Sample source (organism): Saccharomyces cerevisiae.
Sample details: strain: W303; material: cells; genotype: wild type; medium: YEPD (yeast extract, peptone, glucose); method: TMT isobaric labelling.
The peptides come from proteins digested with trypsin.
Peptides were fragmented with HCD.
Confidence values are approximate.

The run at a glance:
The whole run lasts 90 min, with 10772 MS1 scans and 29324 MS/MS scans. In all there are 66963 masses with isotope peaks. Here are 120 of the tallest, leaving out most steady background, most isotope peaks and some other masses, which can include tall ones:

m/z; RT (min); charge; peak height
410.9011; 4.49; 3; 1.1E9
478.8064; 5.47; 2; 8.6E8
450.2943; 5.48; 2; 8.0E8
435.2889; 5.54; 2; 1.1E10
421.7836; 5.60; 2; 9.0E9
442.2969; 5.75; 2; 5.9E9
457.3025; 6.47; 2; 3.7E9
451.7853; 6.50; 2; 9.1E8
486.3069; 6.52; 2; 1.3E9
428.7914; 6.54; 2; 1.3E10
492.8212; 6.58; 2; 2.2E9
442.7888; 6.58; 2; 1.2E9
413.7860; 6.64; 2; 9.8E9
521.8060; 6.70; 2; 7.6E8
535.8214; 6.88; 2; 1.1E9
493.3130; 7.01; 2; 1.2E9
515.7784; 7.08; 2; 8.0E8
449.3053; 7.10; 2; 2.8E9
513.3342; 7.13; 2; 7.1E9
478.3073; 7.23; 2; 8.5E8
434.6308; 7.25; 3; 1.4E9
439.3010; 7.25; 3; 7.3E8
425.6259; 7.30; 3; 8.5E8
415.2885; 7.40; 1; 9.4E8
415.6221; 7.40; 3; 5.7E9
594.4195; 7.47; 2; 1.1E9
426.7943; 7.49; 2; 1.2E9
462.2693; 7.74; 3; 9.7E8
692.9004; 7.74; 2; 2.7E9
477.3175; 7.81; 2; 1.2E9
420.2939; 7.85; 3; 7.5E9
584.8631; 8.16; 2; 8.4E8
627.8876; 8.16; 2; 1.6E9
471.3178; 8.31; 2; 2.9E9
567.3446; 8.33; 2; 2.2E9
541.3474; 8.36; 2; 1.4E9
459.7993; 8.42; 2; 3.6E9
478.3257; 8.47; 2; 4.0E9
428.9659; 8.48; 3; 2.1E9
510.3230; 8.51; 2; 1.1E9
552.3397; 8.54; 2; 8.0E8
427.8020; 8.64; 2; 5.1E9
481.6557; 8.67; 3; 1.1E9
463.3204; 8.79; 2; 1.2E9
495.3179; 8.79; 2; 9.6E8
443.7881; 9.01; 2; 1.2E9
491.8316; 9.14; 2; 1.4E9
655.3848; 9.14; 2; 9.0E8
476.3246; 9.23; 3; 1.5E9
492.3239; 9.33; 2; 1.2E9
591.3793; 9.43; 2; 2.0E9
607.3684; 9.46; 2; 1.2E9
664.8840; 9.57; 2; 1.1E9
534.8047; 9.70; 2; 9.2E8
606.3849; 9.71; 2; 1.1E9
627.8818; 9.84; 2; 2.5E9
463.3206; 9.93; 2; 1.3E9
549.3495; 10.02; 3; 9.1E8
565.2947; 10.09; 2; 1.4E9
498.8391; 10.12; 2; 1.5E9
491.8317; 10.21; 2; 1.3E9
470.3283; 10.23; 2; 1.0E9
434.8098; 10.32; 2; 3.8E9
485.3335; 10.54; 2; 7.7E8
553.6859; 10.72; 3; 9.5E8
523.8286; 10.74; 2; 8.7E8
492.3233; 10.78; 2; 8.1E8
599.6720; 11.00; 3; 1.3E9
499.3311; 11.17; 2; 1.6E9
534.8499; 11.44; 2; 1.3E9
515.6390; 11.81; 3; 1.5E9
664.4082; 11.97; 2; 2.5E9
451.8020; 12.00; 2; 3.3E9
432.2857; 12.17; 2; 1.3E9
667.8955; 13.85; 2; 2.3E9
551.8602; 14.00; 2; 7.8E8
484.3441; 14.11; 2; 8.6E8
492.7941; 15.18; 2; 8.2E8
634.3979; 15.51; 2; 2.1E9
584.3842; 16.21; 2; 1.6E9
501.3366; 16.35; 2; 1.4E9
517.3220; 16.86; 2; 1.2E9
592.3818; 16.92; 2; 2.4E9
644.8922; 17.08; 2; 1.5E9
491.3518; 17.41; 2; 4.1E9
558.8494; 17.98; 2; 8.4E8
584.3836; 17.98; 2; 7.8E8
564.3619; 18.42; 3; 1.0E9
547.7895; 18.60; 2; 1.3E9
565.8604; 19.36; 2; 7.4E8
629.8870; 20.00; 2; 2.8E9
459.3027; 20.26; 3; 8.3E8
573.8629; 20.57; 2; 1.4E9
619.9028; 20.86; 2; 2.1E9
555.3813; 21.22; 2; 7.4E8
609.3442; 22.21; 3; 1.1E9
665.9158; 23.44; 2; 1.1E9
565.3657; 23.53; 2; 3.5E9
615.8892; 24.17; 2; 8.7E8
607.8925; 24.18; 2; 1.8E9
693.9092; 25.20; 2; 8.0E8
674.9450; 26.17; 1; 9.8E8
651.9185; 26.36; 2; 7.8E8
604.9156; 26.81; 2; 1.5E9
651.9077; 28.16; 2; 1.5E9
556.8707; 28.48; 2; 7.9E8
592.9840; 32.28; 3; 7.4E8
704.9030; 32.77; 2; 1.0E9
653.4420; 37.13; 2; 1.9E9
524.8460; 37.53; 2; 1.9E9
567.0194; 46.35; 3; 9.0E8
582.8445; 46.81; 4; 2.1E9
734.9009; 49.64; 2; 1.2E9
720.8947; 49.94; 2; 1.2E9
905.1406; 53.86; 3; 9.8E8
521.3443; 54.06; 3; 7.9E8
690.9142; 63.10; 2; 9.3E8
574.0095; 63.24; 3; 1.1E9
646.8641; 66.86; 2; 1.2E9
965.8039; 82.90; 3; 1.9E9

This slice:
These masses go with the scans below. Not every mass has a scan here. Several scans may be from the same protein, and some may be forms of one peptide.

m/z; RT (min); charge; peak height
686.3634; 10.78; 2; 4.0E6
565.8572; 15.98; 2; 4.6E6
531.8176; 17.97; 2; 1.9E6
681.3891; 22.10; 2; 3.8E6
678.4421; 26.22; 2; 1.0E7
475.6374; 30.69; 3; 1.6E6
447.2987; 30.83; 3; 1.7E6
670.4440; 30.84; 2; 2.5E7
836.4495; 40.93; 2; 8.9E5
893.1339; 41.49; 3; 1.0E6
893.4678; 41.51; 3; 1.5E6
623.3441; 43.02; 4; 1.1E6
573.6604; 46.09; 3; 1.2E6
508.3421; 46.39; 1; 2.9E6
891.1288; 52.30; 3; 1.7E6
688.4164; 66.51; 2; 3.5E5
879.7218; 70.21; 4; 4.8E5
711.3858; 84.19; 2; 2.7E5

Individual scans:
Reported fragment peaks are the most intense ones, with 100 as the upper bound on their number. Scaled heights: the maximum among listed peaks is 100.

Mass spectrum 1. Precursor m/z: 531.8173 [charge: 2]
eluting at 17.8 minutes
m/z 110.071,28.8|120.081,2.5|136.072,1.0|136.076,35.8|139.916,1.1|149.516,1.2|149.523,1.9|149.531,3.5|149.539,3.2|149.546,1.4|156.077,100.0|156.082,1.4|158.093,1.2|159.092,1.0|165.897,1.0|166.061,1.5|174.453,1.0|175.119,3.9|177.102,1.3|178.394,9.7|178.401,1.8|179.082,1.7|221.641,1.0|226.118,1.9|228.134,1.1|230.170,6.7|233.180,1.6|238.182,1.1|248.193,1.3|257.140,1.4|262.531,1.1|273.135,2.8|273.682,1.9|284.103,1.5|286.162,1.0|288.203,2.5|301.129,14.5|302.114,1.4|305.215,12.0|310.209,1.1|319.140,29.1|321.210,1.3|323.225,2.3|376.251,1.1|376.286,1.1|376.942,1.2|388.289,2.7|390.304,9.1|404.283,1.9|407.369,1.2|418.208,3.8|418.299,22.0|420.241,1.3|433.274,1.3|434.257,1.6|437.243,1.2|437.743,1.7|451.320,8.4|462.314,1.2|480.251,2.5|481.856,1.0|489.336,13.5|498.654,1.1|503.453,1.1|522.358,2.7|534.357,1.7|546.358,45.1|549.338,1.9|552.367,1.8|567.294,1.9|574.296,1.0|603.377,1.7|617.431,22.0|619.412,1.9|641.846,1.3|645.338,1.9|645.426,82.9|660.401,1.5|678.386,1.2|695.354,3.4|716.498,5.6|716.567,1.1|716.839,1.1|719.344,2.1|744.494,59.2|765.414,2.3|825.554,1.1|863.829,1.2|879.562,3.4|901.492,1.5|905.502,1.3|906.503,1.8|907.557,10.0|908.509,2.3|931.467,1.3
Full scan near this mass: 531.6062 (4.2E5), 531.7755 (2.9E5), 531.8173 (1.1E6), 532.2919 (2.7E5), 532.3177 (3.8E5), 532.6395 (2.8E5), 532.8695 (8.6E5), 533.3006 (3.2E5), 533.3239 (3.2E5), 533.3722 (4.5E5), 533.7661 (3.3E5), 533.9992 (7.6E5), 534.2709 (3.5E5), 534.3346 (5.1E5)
Ion assignments: y1+ (156.077), y2+ (319.140), y3+ (418.208), y5+ (574.296), y6+ (645.338), b1+ (418.299), b2+ (489.336), b3+ (546.358), b4+ (645.426), b5+ (744.494), b6+ (907.557), y2-H2O+ (301.129), a1+ (390.304), a4+ (617.431), a5+ (716.498), a6+ (879.562), internal-AGV (228.134), Imm-H (110.071), Imm-Y (136.076), cleaved tag (305.215)
Possible sequences:
* [+304.2071]-IAGVVYH (95%)
From: Small ribosomal subunit protein eS8A (RPS8A, P0CX39)

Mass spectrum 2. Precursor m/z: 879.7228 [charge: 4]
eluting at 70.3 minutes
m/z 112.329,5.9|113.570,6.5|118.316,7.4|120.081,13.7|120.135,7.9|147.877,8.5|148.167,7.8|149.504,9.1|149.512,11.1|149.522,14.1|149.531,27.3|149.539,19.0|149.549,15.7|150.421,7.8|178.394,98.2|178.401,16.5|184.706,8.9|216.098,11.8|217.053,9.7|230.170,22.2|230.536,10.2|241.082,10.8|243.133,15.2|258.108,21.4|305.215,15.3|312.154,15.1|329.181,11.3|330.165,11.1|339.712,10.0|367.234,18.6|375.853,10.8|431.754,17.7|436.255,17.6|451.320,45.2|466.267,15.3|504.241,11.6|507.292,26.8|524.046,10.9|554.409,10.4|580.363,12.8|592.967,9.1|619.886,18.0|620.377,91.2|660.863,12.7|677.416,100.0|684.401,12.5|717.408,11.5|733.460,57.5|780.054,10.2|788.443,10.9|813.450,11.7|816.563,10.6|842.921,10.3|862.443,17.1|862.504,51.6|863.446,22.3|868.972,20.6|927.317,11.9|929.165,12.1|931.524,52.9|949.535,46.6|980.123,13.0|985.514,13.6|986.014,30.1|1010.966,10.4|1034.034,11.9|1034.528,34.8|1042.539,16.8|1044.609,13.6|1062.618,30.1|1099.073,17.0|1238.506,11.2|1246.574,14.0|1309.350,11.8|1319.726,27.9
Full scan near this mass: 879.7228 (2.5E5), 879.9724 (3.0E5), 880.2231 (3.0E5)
Ion assignments: y1+ (451.320), y2+ (580.363), y3+ (677.416), y5++ (619.886), y6++ (684.401), y8++ (813.450), y11++ (985.514), y12++ (1042.539), y13++ (1099.073), b1+ (436.255), b2+ (507.292), b3+ (620.377), b4+ (733.460), b5+ (862.504), b6+ (949.535), b7+ (1062.618), b9+ (1319.726), y4-H2O+ (788.443), y9-H2O++ (868.972), b6-H2O+ (931.524), b7-H2O+ (1044.609), internal-NT (216.098), internal-LE (243.133), internal-QE (258.108), internal-LES-H2O (312.154), internal-SLQ (329.181), internal-LES (330.165), cleaved tag (305.215), y11++ isotope (986.014)
Possible sequences:
* [+304.2071]-MAILESLQELNTNEEEEK[+304.2071]EPEK[+304.2071] (99%)
From: Protein SPP41 (SPP41, P38904)

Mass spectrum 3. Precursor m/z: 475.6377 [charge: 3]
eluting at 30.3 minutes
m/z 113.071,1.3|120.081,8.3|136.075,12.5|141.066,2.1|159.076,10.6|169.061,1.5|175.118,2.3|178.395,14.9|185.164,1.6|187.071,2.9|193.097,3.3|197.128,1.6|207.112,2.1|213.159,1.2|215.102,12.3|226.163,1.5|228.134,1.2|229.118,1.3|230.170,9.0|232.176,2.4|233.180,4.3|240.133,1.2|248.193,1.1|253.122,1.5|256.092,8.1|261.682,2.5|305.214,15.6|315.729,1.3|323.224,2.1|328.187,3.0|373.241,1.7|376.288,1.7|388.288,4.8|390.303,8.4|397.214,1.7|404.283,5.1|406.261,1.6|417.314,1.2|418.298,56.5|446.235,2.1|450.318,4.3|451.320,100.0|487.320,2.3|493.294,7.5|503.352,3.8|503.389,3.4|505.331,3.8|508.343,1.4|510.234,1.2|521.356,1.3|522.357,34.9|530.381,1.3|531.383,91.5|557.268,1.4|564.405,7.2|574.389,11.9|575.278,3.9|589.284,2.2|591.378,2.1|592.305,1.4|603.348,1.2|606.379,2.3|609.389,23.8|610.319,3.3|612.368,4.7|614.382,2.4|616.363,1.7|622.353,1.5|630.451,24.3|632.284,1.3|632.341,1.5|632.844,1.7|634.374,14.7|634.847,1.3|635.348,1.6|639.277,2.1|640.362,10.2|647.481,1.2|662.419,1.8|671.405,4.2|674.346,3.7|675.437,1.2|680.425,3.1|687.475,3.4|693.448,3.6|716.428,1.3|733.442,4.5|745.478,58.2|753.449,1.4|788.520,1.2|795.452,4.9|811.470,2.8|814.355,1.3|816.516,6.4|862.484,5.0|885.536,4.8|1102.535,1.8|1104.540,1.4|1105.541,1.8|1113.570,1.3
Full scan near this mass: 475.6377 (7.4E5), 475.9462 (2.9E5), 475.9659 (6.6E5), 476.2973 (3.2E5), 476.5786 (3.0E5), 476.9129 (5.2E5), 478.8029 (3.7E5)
Ion assignments: y1+ (451.320), y1++ (226.163), y2+ (522.357), y2++ (261.682), y3+ (609.389), y4+ (680.425), y5+ (795.452), b1+ (418.298), b2+ (531.383), b3+ (630.451), b4+ (745.478), b5+ (816.516), y2-NH3+ (505.331), y3-H2O+ (591.378), y4-H2O+ (662.419), b6-H2O+ (885.536), a1+ (390.303), a2+ (503.389), a5+ (788.520), internal-AS-H2O (141.066), internal-AS (159.076), internal-LV-CO (185.164), internal-DA (187.071), internal-LV (213.159), internal-VD (215.102), internal-LVD (328.187), cleaved tag (305.214)
Possible sequences:
* [+304.2071]-LLVDASAK[+304.2071] (99%)
From: Ribosome biogenesis protein ALB1 (ALB1, P47019)

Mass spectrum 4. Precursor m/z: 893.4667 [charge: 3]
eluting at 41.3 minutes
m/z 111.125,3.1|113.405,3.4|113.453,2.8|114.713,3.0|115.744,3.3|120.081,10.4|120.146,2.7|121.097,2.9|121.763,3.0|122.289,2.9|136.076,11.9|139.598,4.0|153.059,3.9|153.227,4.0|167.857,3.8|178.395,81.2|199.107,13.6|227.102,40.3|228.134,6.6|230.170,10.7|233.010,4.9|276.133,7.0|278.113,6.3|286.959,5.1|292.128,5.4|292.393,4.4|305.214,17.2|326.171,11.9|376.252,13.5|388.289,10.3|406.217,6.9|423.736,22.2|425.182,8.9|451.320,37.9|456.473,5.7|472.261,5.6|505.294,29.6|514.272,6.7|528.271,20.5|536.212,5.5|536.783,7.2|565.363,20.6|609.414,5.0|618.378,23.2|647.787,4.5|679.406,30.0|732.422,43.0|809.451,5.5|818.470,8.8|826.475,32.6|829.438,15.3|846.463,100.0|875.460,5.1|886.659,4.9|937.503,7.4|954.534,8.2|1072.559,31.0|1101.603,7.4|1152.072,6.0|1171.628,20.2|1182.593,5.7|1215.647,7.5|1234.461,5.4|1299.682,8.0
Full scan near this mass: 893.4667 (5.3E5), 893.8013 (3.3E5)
Ion assignments: y1+ (451.320), y2+ (565.363), y3+ (679.406), y4+ (826.475), y5+ (954.534), y6+ (1101.603), y7+ (1215.647), b1+ (376.252), b2+ (505.294), b3+ (618.378), b4+ (732.422), b5+ (846.463), b7+ (1072.559), b8+ (1171.628), b9+ (1299.682), y4-NH3+ (809.451), y5-NH3+ (937.503), b5-NH3+ (829.438), a5+ (818.470), internal-PE-CO (199.107), internal-PE (227.102), internal-IN (228.134), internal-FQ (276.133), internal-YN (278.113), internal-QY (292.128), internal-PEV (326.171), internal-YNF (425.182), Imm-F (120.081), Imm-Y (136.076), cleaved tag (305.214)
Possible sequences:
* [+304.2071]-AEINNPEVQYNFQFNNK[+304.2071] as its M+1 isotope (99%)
From: Large ribosomal subunit protein mL38 (MRPL35, Q06678)

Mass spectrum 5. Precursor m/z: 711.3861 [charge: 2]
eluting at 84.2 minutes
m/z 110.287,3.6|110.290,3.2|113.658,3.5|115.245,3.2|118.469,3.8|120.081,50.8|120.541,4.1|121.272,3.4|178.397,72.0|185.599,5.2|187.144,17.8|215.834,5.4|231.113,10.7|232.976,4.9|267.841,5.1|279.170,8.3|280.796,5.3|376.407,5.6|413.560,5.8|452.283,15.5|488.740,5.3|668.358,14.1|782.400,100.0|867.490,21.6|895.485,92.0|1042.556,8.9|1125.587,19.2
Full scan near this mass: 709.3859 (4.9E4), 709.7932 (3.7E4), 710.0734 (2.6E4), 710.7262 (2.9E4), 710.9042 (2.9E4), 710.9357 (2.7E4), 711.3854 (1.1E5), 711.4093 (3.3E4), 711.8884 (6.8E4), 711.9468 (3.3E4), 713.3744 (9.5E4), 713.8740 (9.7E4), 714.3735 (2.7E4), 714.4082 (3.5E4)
Ion assignments: y2+ (279.170), b1+ (452.283), b3+ (668.358), b5+ (782.400), b6+ (895.485), b7+ (1042.556), b8-H2O+ (1125.587), a6+ (867.490), Imm-F (120.081)
Possible sequences:
* [+304.2071]-FTDGGLFTLF (99%)
From: Cytochrome b-c1 complex subunit 2, mitochondrial (QCR2, P07257)

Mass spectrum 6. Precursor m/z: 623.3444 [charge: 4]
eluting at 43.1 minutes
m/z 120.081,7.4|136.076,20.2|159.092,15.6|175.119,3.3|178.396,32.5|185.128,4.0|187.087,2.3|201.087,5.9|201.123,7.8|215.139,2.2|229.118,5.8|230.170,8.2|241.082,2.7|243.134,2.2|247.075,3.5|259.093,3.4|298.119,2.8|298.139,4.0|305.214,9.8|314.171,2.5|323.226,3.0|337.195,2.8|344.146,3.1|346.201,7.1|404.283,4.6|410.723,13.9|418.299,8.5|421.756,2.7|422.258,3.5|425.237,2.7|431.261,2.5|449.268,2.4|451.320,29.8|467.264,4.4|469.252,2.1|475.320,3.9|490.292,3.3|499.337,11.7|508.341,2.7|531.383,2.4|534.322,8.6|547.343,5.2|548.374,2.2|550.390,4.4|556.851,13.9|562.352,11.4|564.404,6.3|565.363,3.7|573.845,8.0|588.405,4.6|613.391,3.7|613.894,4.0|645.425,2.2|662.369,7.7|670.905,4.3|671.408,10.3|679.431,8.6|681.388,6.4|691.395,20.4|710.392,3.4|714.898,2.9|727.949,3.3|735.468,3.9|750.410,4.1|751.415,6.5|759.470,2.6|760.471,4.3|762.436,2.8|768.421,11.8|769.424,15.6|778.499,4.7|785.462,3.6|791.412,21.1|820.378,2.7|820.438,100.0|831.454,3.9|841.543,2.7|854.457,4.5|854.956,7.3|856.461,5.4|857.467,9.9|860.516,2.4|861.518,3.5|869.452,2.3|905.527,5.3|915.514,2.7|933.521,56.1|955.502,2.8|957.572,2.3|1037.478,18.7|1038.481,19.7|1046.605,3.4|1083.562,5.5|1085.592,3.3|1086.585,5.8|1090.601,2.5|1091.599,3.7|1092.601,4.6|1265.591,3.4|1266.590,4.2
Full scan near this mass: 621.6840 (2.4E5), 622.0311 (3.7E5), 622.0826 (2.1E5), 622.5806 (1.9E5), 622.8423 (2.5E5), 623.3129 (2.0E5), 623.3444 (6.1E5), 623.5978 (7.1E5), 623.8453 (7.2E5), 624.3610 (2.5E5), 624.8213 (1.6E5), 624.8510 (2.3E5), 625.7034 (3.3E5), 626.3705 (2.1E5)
Ion assignments: y1+ (451.320), y4++ (499.337), y5++ (556.851), y6++ (613.391), y7++ (670.905), b1+ (418.299), b2+ (547.343), b3+ (662.369), b4+ (791.412), b6+ (1037.478), b8+ (1265.591), cleaved tag (305.214), y6++ isotope (613.894), b6+ isotope (1038.481), b8+ isotope (1266.590)
Possible sequences:
* [+304.2071]-LEDEMDIDLDGGK[+304.2071]K[+304.2071] (99%)
From: Ribosome biogenesis protein ALB1 (ALB1, P47019)

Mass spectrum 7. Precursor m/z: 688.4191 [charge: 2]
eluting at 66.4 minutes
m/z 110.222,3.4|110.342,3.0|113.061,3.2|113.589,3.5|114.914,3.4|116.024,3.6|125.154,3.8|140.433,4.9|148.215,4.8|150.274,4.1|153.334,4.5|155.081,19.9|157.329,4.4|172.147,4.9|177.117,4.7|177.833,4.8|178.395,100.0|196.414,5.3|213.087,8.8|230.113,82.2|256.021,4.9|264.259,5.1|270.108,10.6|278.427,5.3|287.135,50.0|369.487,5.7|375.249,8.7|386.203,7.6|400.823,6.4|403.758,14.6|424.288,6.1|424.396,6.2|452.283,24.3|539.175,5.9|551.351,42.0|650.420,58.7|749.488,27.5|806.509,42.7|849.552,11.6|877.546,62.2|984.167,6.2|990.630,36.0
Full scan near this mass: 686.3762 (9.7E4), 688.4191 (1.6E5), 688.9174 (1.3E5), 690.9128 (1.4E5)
Ion assignments: y2+ (230.113), y3+ (287.135), y4+ (386.203), b1+ (452.283), b2+ (551.351), b3+ (650.420), b4+ (749.488), b5+ (806.509), b6+ (877.546), b7+ (990.630), y2-NH3+ (213.087), y3-NH3+ (270.108), a1+ (424.288), a6+ (849.552), internal-GP (155.081)
Possible sequences:
* [+304.2071]-FVVVGALVGPN (99%)
From: Eukaryotic translation initiation factor 3 subunit B (PRT1, P06103)

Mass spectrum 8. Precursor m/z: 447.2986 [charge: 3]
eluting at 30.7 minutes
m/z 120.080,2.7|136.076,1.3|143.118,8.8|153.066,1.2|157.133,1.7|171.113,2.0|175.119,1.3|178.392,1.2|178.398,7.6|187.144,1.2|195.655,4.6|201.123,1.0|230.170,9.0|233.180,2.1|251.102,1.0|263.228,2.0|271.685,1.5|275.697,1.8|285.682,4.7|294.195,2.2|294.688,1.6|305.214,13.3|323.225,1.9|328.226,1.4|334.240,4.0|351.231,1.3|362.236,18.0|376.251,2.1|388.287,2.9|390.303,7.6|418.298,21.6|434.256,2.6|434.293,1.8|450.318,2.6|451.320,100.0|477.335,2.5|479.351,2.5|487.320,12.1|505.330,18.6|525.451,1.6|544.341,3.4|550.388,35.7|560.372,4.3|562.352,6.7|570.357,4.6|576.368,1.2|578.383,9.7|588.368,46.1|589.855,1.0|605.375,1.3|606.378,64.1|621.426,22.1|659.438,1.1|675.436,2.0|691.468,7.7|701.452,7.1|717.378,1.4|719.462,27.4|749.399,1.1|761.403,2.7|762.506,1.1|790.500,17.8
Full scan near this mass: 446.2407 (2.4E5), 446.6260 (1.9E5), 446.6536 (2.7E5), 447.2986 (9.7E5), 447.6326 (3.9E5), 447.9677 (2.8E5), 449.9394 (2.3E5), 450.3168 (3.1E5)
Ion assignments: y1+ (451.320), y2+ (550.388), y2++ (275.697), y3+ (621.426), b1+ (418.298), b2+ (505.330), b3+ (606.378), b4+ (719.462), b5+ (790.500), y1-NH3+ (434.293), b2-H2O+ (487.320), b3-H2O+ (588.368), b4-H2O+ (701.452), a1+ (390.303), a2+ (477.335), a3+ (578.383), a4+ (691.468), a5+ (762.506), internal-AV-CO (143.118), internal-AV (171.113), cleaved tag (305.214)
Possible sequences:
* [+304.2071]-ISTLAVK[+304.2071] (95%)
From: Cytochrome b-c1 complex subunit 2, mitochondrial (QCR2, P07257)

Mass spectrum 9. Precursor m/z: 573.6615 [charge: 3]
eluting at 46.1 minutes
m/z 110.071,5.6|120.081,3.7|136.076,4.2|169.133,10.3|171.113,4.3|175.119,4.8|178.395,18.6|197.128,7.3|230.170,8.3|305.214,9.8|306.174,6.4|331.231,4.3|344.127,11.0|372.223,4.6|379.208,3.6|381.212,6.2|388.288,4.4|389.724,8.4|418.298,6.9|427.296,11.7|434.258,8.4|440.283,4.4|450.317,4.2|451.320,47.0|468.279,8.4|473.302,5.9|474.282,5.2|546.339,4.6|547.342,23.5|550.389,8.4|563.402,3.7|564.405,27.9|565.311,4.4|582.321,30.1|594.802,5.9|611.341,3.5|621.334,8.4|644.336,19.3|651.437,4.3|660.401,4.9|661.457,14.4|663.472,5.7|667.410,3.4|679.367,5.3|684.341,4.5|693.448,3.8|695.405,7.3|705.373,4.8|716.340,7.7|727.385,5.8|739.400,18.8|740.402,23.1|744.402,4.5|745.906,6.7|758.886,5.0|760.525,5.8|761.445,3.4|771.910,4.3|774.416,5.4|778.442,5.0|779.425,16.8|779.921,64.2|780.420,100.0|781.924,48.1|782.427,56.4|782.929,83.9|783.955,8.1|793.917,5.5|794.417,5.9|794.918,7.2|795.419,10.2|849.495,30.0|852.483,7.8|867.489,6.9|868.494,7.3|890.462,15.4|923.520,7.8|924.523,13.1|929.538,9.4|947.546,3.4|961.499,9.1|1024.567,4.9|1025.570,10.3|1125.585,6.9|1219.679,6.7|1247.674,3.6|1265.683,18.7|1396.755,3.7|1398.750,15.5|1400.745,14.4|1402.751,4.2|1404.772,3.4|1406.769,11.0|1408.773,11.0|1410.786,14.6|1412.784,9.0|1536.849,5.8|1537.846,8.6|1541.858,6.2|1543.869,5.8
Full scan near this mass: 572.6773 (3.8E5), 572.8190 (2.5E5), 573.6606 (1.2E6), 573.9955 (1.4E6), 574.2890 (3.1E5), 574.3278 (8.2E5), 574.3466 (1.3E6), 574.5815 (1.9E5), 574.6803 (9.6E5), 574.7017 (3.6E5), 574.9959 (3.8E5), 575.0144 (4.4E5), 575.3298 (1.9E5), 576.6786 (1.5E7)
Ion assignments: y1+ (175.119), y3+ (474.282), y4+ (611.341), y4++ (306.174), y6+ (739.400), y7+ (852.483), y8+ (923.520), y9+ (1024.567), b1+ (468.279), b2+ (582.321), b3+ (695.405), b5+ (867.489), b4-H2O+ (778.442), b4-NH3+ (779.425), a1+ (440.283), a3+ (667.410), Imm-H (110.071), Imm-Y (136.076), cleaved tag (305.214), b5+ isotope (868.494)
Possible sequences:
* [+304.2071]-YNLTAIGAHIWR (99%)
From: Large ribosomal subunit protein mL38 (MRPL35, Q06678)

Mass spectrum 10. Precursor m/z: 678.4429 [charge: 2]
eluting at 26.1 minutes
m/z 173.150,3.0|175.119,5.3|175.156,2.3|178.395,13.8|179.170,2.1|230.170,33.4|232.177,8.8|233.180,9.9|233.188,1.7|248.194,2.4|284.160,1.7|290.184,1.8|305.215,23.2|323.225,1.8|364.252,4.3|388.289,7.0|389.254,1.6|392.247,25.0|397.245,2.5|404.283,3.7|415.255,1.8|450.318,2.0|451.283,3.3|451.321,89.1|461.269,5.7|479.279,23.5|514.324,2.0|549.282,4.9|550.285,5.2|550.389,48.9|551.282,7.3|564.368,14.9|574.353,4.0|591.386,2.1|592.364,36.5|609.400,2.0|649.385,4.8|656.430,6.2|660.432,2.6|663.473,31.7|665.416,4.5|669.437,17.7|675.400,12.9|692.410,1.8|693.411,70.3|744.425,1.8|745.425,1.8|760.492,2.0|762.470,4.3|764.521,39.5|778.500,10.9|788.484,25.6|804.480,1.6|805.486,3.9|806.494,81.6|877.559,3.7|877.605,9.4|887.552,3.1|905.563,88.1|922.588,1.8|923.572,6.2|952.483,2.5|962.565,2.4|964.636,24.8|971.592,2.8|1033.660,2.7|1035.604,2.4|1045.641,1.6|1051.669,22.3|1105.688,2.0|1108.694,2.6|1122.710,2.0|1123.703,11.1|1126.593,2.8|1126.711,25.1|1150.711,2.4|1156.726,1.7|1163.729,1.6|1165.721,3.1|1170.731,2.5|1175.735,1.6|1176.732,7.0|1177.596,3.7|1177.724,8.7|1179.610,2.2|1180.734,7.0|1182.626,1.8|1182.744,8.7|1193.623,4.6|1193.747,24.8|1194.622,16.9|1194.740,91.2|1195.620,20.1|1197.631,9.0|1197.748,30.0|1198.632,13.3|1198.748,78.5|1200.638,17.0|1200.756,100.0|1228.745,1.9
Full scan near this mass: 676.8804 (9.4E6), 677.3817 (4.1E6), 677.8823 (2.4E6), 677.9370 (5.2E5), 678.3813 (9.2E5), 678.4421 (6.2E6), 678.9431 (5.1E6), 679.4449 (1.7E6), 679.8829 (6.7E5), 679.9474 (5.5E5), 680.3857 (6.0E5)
Ion assignments: y1+ (451.321), y2+ (550.389), y3+ (663.473), y4+ (764.521), y5+ (877.605), y6+ (964.636), b1+ (392.247), b2+ (479.279), b3+ (592.364), b4+ (693.411), b5+ (806.494), b6+ (905.563), b2-H2O+ (461.269), b3-H2O+ (574.353), b4-H2O+ (675.400), b5-H2O+ (788.484), b6-H2O+ (887.552), a1+ (364.252), a2+ (451.283), a3+ (564.368), a4+ (665.416), a5+ (778.500), precursor-H2O++ (669.437), internal-SLTL (415.255), cleaved tag (305.215)
Possible sequences:
* [+304.2071]-SSLTLVK[+304.2071] (99%)
From: Ribosome biogenesis protein ALB1 (ALB1, P47019)

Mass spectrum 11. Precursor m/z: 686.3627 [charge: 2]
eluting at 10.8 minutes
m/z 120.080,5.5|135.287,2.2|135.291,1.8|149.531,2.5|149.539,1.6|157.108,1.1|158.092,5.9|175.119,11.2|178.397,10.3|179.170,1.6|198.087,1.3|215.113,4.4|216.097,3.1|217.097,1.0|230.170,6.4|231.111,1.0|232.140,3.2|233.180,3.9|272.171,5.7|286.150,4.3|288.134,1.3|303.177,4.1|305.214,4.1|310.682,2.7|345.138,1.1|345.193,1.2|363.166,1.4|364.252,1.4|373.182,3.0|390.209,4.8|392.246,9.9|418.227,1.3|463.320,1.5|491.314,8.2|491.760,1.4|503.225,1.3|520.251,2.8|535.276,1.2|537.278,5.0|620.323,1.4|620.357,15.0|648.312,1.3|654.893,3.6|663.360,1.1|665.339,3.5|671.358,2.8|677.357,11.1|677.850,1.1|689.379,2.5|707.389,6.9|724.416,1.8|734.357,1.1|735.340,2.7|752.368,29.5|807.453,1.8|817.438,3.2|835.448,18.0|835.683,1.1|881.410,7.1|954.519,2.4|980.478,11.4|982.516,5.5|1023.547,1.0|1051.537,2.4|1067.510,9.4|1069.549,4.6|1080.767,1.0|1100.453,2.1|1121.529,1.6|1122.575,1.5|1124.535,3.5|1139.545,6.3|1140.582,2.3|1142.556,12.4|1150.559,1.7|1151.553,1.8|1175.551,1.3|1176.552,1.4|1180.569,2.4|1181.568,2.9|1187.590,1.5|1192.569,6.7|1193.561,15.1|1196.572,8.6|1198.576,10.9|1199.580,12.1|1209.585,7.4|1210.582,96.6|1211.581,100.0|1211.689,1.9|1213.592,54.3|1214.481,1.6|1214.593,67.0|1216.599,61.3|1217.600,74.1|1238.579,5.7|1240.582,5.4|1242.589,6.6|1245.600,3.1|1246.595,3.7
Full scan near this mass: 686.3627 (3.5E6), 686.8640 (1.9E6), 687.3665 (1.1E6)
Ion assignments: y1+ (175.119), y2+ (232.140), y3+ (303.177), y4+ (390.209), y5+ (537.278), y6+ (665.339), y7+ (752.368), y8+ (881.410), y9+ (980.478), b1+ (392.246), b2+ (491.314), b3+ (620.357), b4+ (707.389), b5+ (835.448), b6+ (982.516), b7+ (1069.549), b8+ (1140.582), y1-H2O+ (157.108), y1-NH3+ (158.092), y2-NH3+ (215.113), y3-NH3+ (286.150), y4-NH3+ (373.182), y5-NH3+ (520.251), y6-NH3+ (648.312), y7-H2O+ (734.357), y7-NH3+ (735.340), b4-H2O+ (689.379), b5-H2O+ (817.438), b7-H2O+ (1051.537), b8-H2O+ (1122.575), b9-NH3+ (1180.569), a1+ (364.252), a2+ (463.320), a5+ (807.453), a6+ (954.519), precursor-H2O++ (677.357), precursor-NH3++ (677.850), internal-SAG-H2O (198.087), internal-SAG (216.097), internal-ESQ (345.138), internal-SQF (363.166), Imm-F (120.080), cleaved tag (305.214), b9-NH3+ isotope (1181.568)
Possible sequences:
* [+304.2071]-SVESQFSAGR (99%)
From: Small ribosomal subunit protein eS8A (RPS8A, P0CX39)

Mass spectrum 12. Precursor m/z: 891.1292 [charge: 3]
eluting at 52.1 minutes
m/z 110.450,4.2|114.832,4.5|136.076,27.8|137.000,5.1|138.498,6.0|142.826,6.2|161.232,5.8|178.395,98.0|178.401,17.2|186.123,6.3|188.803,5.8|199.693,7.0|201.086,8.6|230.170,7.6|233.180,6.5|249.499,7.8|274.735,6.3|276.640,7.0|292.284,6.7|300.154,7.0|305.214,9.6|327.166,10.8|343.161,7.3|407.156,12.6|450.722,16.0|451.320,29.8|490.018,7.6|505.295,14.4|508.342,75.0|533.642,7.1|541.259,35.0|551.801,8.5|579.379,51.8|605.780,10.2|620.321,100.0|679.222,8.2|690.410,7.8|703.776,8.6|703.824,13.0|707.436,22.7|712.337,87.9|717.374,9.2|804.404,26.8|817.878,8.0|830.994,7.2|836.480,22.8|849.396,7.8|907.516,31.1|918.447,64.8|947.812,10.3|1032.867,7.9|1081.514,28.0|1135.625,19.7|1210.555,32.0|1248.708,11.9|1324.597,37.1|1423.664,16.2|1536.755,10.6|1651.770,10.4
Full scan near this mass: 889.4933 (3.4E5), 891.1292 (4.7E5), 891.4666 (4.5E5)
Ion assignments: y1+ (451.320), y2+ (508.342), y3+ (579.379), y4+ (707.436), y5+ (836.480), y6+ (907.516), y8+ (1135.625), y9+ (1248.708), b2+ (505.295), b3+ (620.321), b4+ (717.374), b5+ (804.404), b6+ (918.447), b7+ (1081.514), b8+ (1210.555), b9+ (1324.597), b10+ (1423.664), b11+ (1536.755), b12+ (1651.770), y4-NH3+ (690.410), internal-AE (201.086), internal-DIA (300.154), internal-ENV (343.161), internal-NYE (407.156), Imm-Y (136.076), cleaved tag (305.214)
Possible sequences:
* [+304.2071]-AEDPSNYENVIDIAEQAGK[+304.2071] (99%)
From: Clathrin heavy chain (CHC1, P22137)

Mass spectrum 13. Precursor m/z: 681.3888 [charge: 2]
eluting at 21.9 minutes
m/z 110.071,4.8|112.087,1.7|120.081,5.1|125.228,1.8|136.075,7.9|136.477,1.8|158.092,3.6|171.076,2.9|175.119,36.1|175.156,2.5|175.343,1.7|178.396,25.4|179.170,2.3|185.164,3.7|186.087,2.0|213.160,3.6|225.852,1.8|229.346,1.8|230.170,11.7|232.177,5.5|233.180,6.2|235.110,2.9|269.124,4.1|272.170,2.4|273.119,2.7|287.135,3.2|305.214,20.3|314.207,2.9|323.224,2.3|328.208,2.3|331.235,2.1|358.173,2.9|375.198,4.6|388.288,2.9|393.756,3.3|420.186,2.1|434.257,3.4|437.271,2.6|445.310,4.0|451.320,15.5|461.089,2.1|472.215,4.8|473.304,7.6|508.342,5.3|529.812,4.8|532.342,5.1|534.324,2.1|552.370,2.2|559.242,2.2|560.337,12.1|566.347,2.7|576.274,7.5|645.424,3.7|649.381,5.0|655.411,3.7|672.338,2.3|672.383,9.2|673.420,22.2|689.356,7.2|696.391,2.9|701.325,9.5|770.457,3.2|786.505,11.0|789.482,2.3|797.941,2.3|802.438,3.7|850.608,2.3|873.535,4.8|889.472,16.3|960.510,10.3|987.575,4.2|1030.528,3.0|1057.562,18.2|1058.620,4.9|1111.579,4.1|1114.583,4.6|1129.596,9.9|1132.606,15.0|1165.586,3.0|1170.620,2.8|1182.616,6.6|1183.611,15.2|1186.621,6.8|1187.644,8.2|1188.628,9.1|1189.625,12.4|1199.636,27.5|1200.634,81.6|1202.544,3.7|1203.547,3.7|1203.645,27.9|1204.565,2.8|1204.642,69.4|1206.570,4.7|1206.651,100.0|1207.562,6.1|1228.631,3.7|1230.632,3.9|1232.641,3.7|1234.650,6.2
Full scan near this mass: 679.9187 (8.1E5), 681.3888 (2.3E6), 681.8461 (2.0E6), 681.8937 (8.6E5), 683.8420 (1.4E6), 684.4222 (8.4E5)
Ion assignments: y1+ (175.119), y3+ (375.198), y5+ (576.274), y6+ (689.356), y7+ (802.438), y8+ (889.472), y9+ (960.510), b2+ (473.304), b3+ (560.337), b4+ (673.420), b5+ (786.505), b6+ (873.535), b7+ (987.575), b8+ (1058.620), b9+ (1187.644), y1-NH3+ (158.092), y2-NH3+ (287.135), y3-NH3+ (358.173), y4-NH3+ (472.215), y5-NH3+ (559.242), y6-NH3+ (672.338), b4-H2O+ (655.411), b9-NH3+ (1170.620), a2+ (445.310), a3+ (532.342), a4+ (645.424), precursor-H2O++ (672.383), internal-SNA (273.119), internal-SIL (314.207), Imm-R-NH3 (112.087), cleaved tag (305.214)
Possible sequences:
* [+304.2071]-PASILSNAER (99%)
From: Eukaryotic translation initiation factor 3 subunit B (PRT1, P06103)

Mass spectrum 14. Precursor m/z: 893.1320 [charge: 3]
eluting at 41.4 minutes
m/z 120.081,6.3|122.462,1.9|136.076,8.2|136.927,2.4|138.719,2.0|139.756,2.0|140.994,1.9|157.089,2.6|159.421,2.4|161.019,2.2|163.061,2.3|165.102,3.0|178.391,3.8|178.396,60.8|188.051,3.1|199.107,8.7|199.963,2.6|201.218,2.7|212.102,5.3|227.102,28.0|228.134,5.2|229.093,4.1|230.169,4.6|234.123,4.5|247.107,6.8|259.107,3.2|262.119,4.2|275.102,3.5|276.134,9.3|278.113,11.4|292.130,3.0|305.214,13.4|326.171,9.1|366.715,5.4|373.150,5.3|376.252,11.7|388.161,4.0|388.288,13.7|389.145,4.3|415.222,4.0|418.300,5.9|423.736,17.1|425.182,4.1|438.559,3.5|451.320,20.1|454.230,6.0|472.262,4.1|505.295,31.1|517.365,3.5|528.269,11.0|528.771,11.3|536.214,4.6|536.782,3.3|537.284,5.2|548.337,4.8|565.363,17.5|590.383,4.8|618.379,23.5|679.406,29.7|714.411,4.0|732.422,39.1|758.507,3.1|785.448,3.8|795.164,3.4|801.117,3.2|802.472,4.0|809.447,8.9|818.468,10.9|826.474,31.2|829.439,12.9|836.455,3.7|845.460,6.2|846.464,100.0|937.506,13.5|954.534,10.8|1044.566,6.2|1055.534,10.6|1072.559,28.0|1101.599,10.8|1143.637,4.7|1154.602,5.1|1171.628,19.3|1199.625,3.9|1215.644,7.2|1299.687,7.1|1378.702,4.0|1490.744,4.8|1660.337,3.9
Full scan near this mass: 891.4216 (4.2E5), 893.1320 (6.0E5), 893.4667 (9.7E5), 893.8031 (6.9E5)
Ion assignments: y1+ (451.320), y2+ (565.363), y3+ (679.406), y4+ (826.474), y5+ (954.534), y6+ (1101.599), y7+ (1215.644), y8+ (1378.702), b1+ (376.252), b2+ (505.295), b3+ (618.379), b4+ (732.422), b5+ (846.464), b7+ (1072.559), b8+ (1171.628), b9+ (1299.687), y2-NH3+ (548.337), y4-NH3+ (809.447), y5-NH3+ (937.506), b4-H2O+ (714.411), b5-NH3+ (829.439), b7-NH3+ (1055.534), b8-NH3+ (1154.602), a3+ (590.383), a5+ (818.468), a7+ (1044.566), a8+ (1143.637), internal-PE-CO (199.107), internal-NP (212.102), internal-PE (227.102), internal-IN (228.134), internal-NN (229.093), internal-NF-CO (234.123), internal-NF (262.119), internal-FQ (276.134), internal-YN (278.113), internal-QY (292.130), internal-PEV (326.171), internal-YNF (425.182), internal-PEVQ (454.230), Imm-F (120.081), Imm-Y (136.076), cleaved tag (305.214)
Possible sequences:
* [+304.2071]-AEINNPEVQYNFQFNNK[+304.2071] (99%)
From: Large ribosomal subunit protein mL38 (MRPL35, Q06678)

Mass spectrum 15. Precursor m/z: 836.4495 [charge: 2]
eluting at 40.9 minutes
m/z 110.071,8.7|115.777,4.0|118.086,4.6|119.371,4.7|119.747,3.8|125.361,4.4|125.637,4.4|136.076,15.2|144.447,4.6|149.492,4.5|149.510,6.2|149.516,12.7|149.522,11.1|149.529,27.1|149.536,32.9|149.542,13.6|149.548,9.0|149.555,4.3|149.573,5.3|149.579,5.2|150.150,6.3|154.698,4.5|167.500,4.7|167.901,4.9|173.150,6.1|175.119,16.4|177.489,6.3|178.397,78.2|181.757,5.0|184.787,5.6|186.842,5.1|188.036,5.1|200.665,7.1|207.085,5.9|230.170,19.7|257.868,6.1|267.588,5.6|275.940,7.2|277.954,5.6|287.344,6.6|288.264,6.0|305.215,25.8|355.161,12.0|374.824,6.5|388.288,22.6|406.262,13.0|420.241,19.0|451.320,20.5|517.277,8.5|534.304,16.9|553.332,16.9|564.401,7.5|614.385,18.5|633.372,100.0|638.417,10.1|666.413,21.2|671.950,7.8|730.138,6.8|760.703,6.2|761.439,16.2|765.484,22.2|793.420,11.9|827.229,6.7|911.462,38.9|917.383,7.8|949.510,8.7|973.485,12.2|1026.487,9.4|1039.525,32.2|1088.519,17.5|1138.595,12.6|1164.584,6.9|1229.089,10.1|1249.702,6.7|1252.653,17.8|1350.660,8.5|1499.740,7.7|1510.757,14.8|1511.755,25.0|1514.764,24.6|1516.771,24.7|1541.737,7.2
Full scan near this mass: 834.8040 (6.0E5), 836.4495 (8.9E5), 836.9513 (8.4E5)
Ion assignments: y1+ (175.119), y4+ (534.304), y5+ (633.372), y7+ (911.462), y8+ (1026.487), y10+ (1252.653), b1+ (420.241), b4+ (761.439), b6+ (1039.525), b7+ (1138.595), y4-NH3+ (517.277), Imm-Y (136.076), cleaved tag (305.215)
Possible sequences:
* [+304.2071]-DIIDYDVPVYR (99%)
From: Large ribosomal subunit protein mL38 (MRPL35, Q06678)

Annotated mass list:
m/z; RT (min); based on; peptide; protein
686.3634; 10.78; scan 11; [+304.2071]-SVESQFSAGR; RPS8A
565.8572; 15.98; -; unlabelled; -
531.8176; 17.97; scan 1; [+304.2071]-IAGVVYH; RPS8A
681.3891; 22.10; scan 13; [+304.2071]-PASILSNAER; PRT1
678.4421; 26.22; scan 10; [+304.2071]-SSLTLVK[+304.2071]; ALB1
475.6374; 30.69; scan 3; [+304.2071]-LLVDASAK[+304.2071]; ALB1
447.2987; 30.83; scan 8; [+304.2071]-ISTLAVK[+304.2071]; QCR2
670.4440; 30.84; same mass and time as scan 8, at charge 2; [+304.2071]-ISTLAVK[+304.2071]; QCR2
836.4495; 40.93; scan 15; [+304.2071]-DIIDYDVPVYR; MRPL35
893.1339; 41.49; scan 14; [+304.2071]-AEINNPEVQYNFQFNNK[+304.2071]; MRPL35
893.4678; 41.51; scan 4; [+304.2071]-AEINNPEVQYNFQFNNK[+304.2071] as its M+1 isotope; MRPL35
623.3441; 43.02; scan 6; [+304.2071]-LEDEMDIDLDGGK[+304.2071]K[+304.2071]; ALB1
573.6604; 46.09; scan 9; [+304.2071]-YNLTAIGAHIWR; MRPL35
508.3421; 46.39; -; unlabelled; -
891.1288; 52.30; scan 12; [+304.2071]-AEDPSNYENVIDIAEQAGK[+304.2071]; CHC1
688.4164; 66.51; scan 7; [+304.2071]-FVVVGALVGPN; PRT1
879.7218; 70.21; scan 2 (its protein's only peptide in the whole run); [+304.2071]-MAILESLQELNTNEEEEK[+304.2071]EPEK[+304.2071]; SPP41 (rests on one peptide)
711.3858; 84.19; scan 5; [+304.2071]-FTDGGLFTLF; QCR2

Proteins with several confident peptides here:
- Scans 1 and 11: 2 peptides of Small ribosomal subunit protein eS8A (RPS8A, P0CX39). These scans cover residues 78-84 and 155-164 of its 200 residues.
- Scans 3, 6 and 10: 3 peptides of Ribosome biogenesis protein ALB1 (ALB1, P47019). These scans cover residues 109-130 and 138-144 of its 175 residues.
- Scans 4, 9, 14 and 15: 3 peptides of Large ribosomal subunit protein mL38 (MRPL35, Q06678). These scans cover residues 108-124, 130-140 and 329-340 of its 367 residues.
- Scans 5 and 8: 2 peptides of Cytochrome b-c1 complex subunit 2, mitochondrial (QCR2, P07257). These scans cover residues 28-34 and 279-288 of its 368 residues.
- Scans 7 and 13: 2 peptides of Eukaryotic translation initiation factor 3 subunit B (PRT1, P06103). These scans cover residues 560-570 and 664-673 of its 763 residues.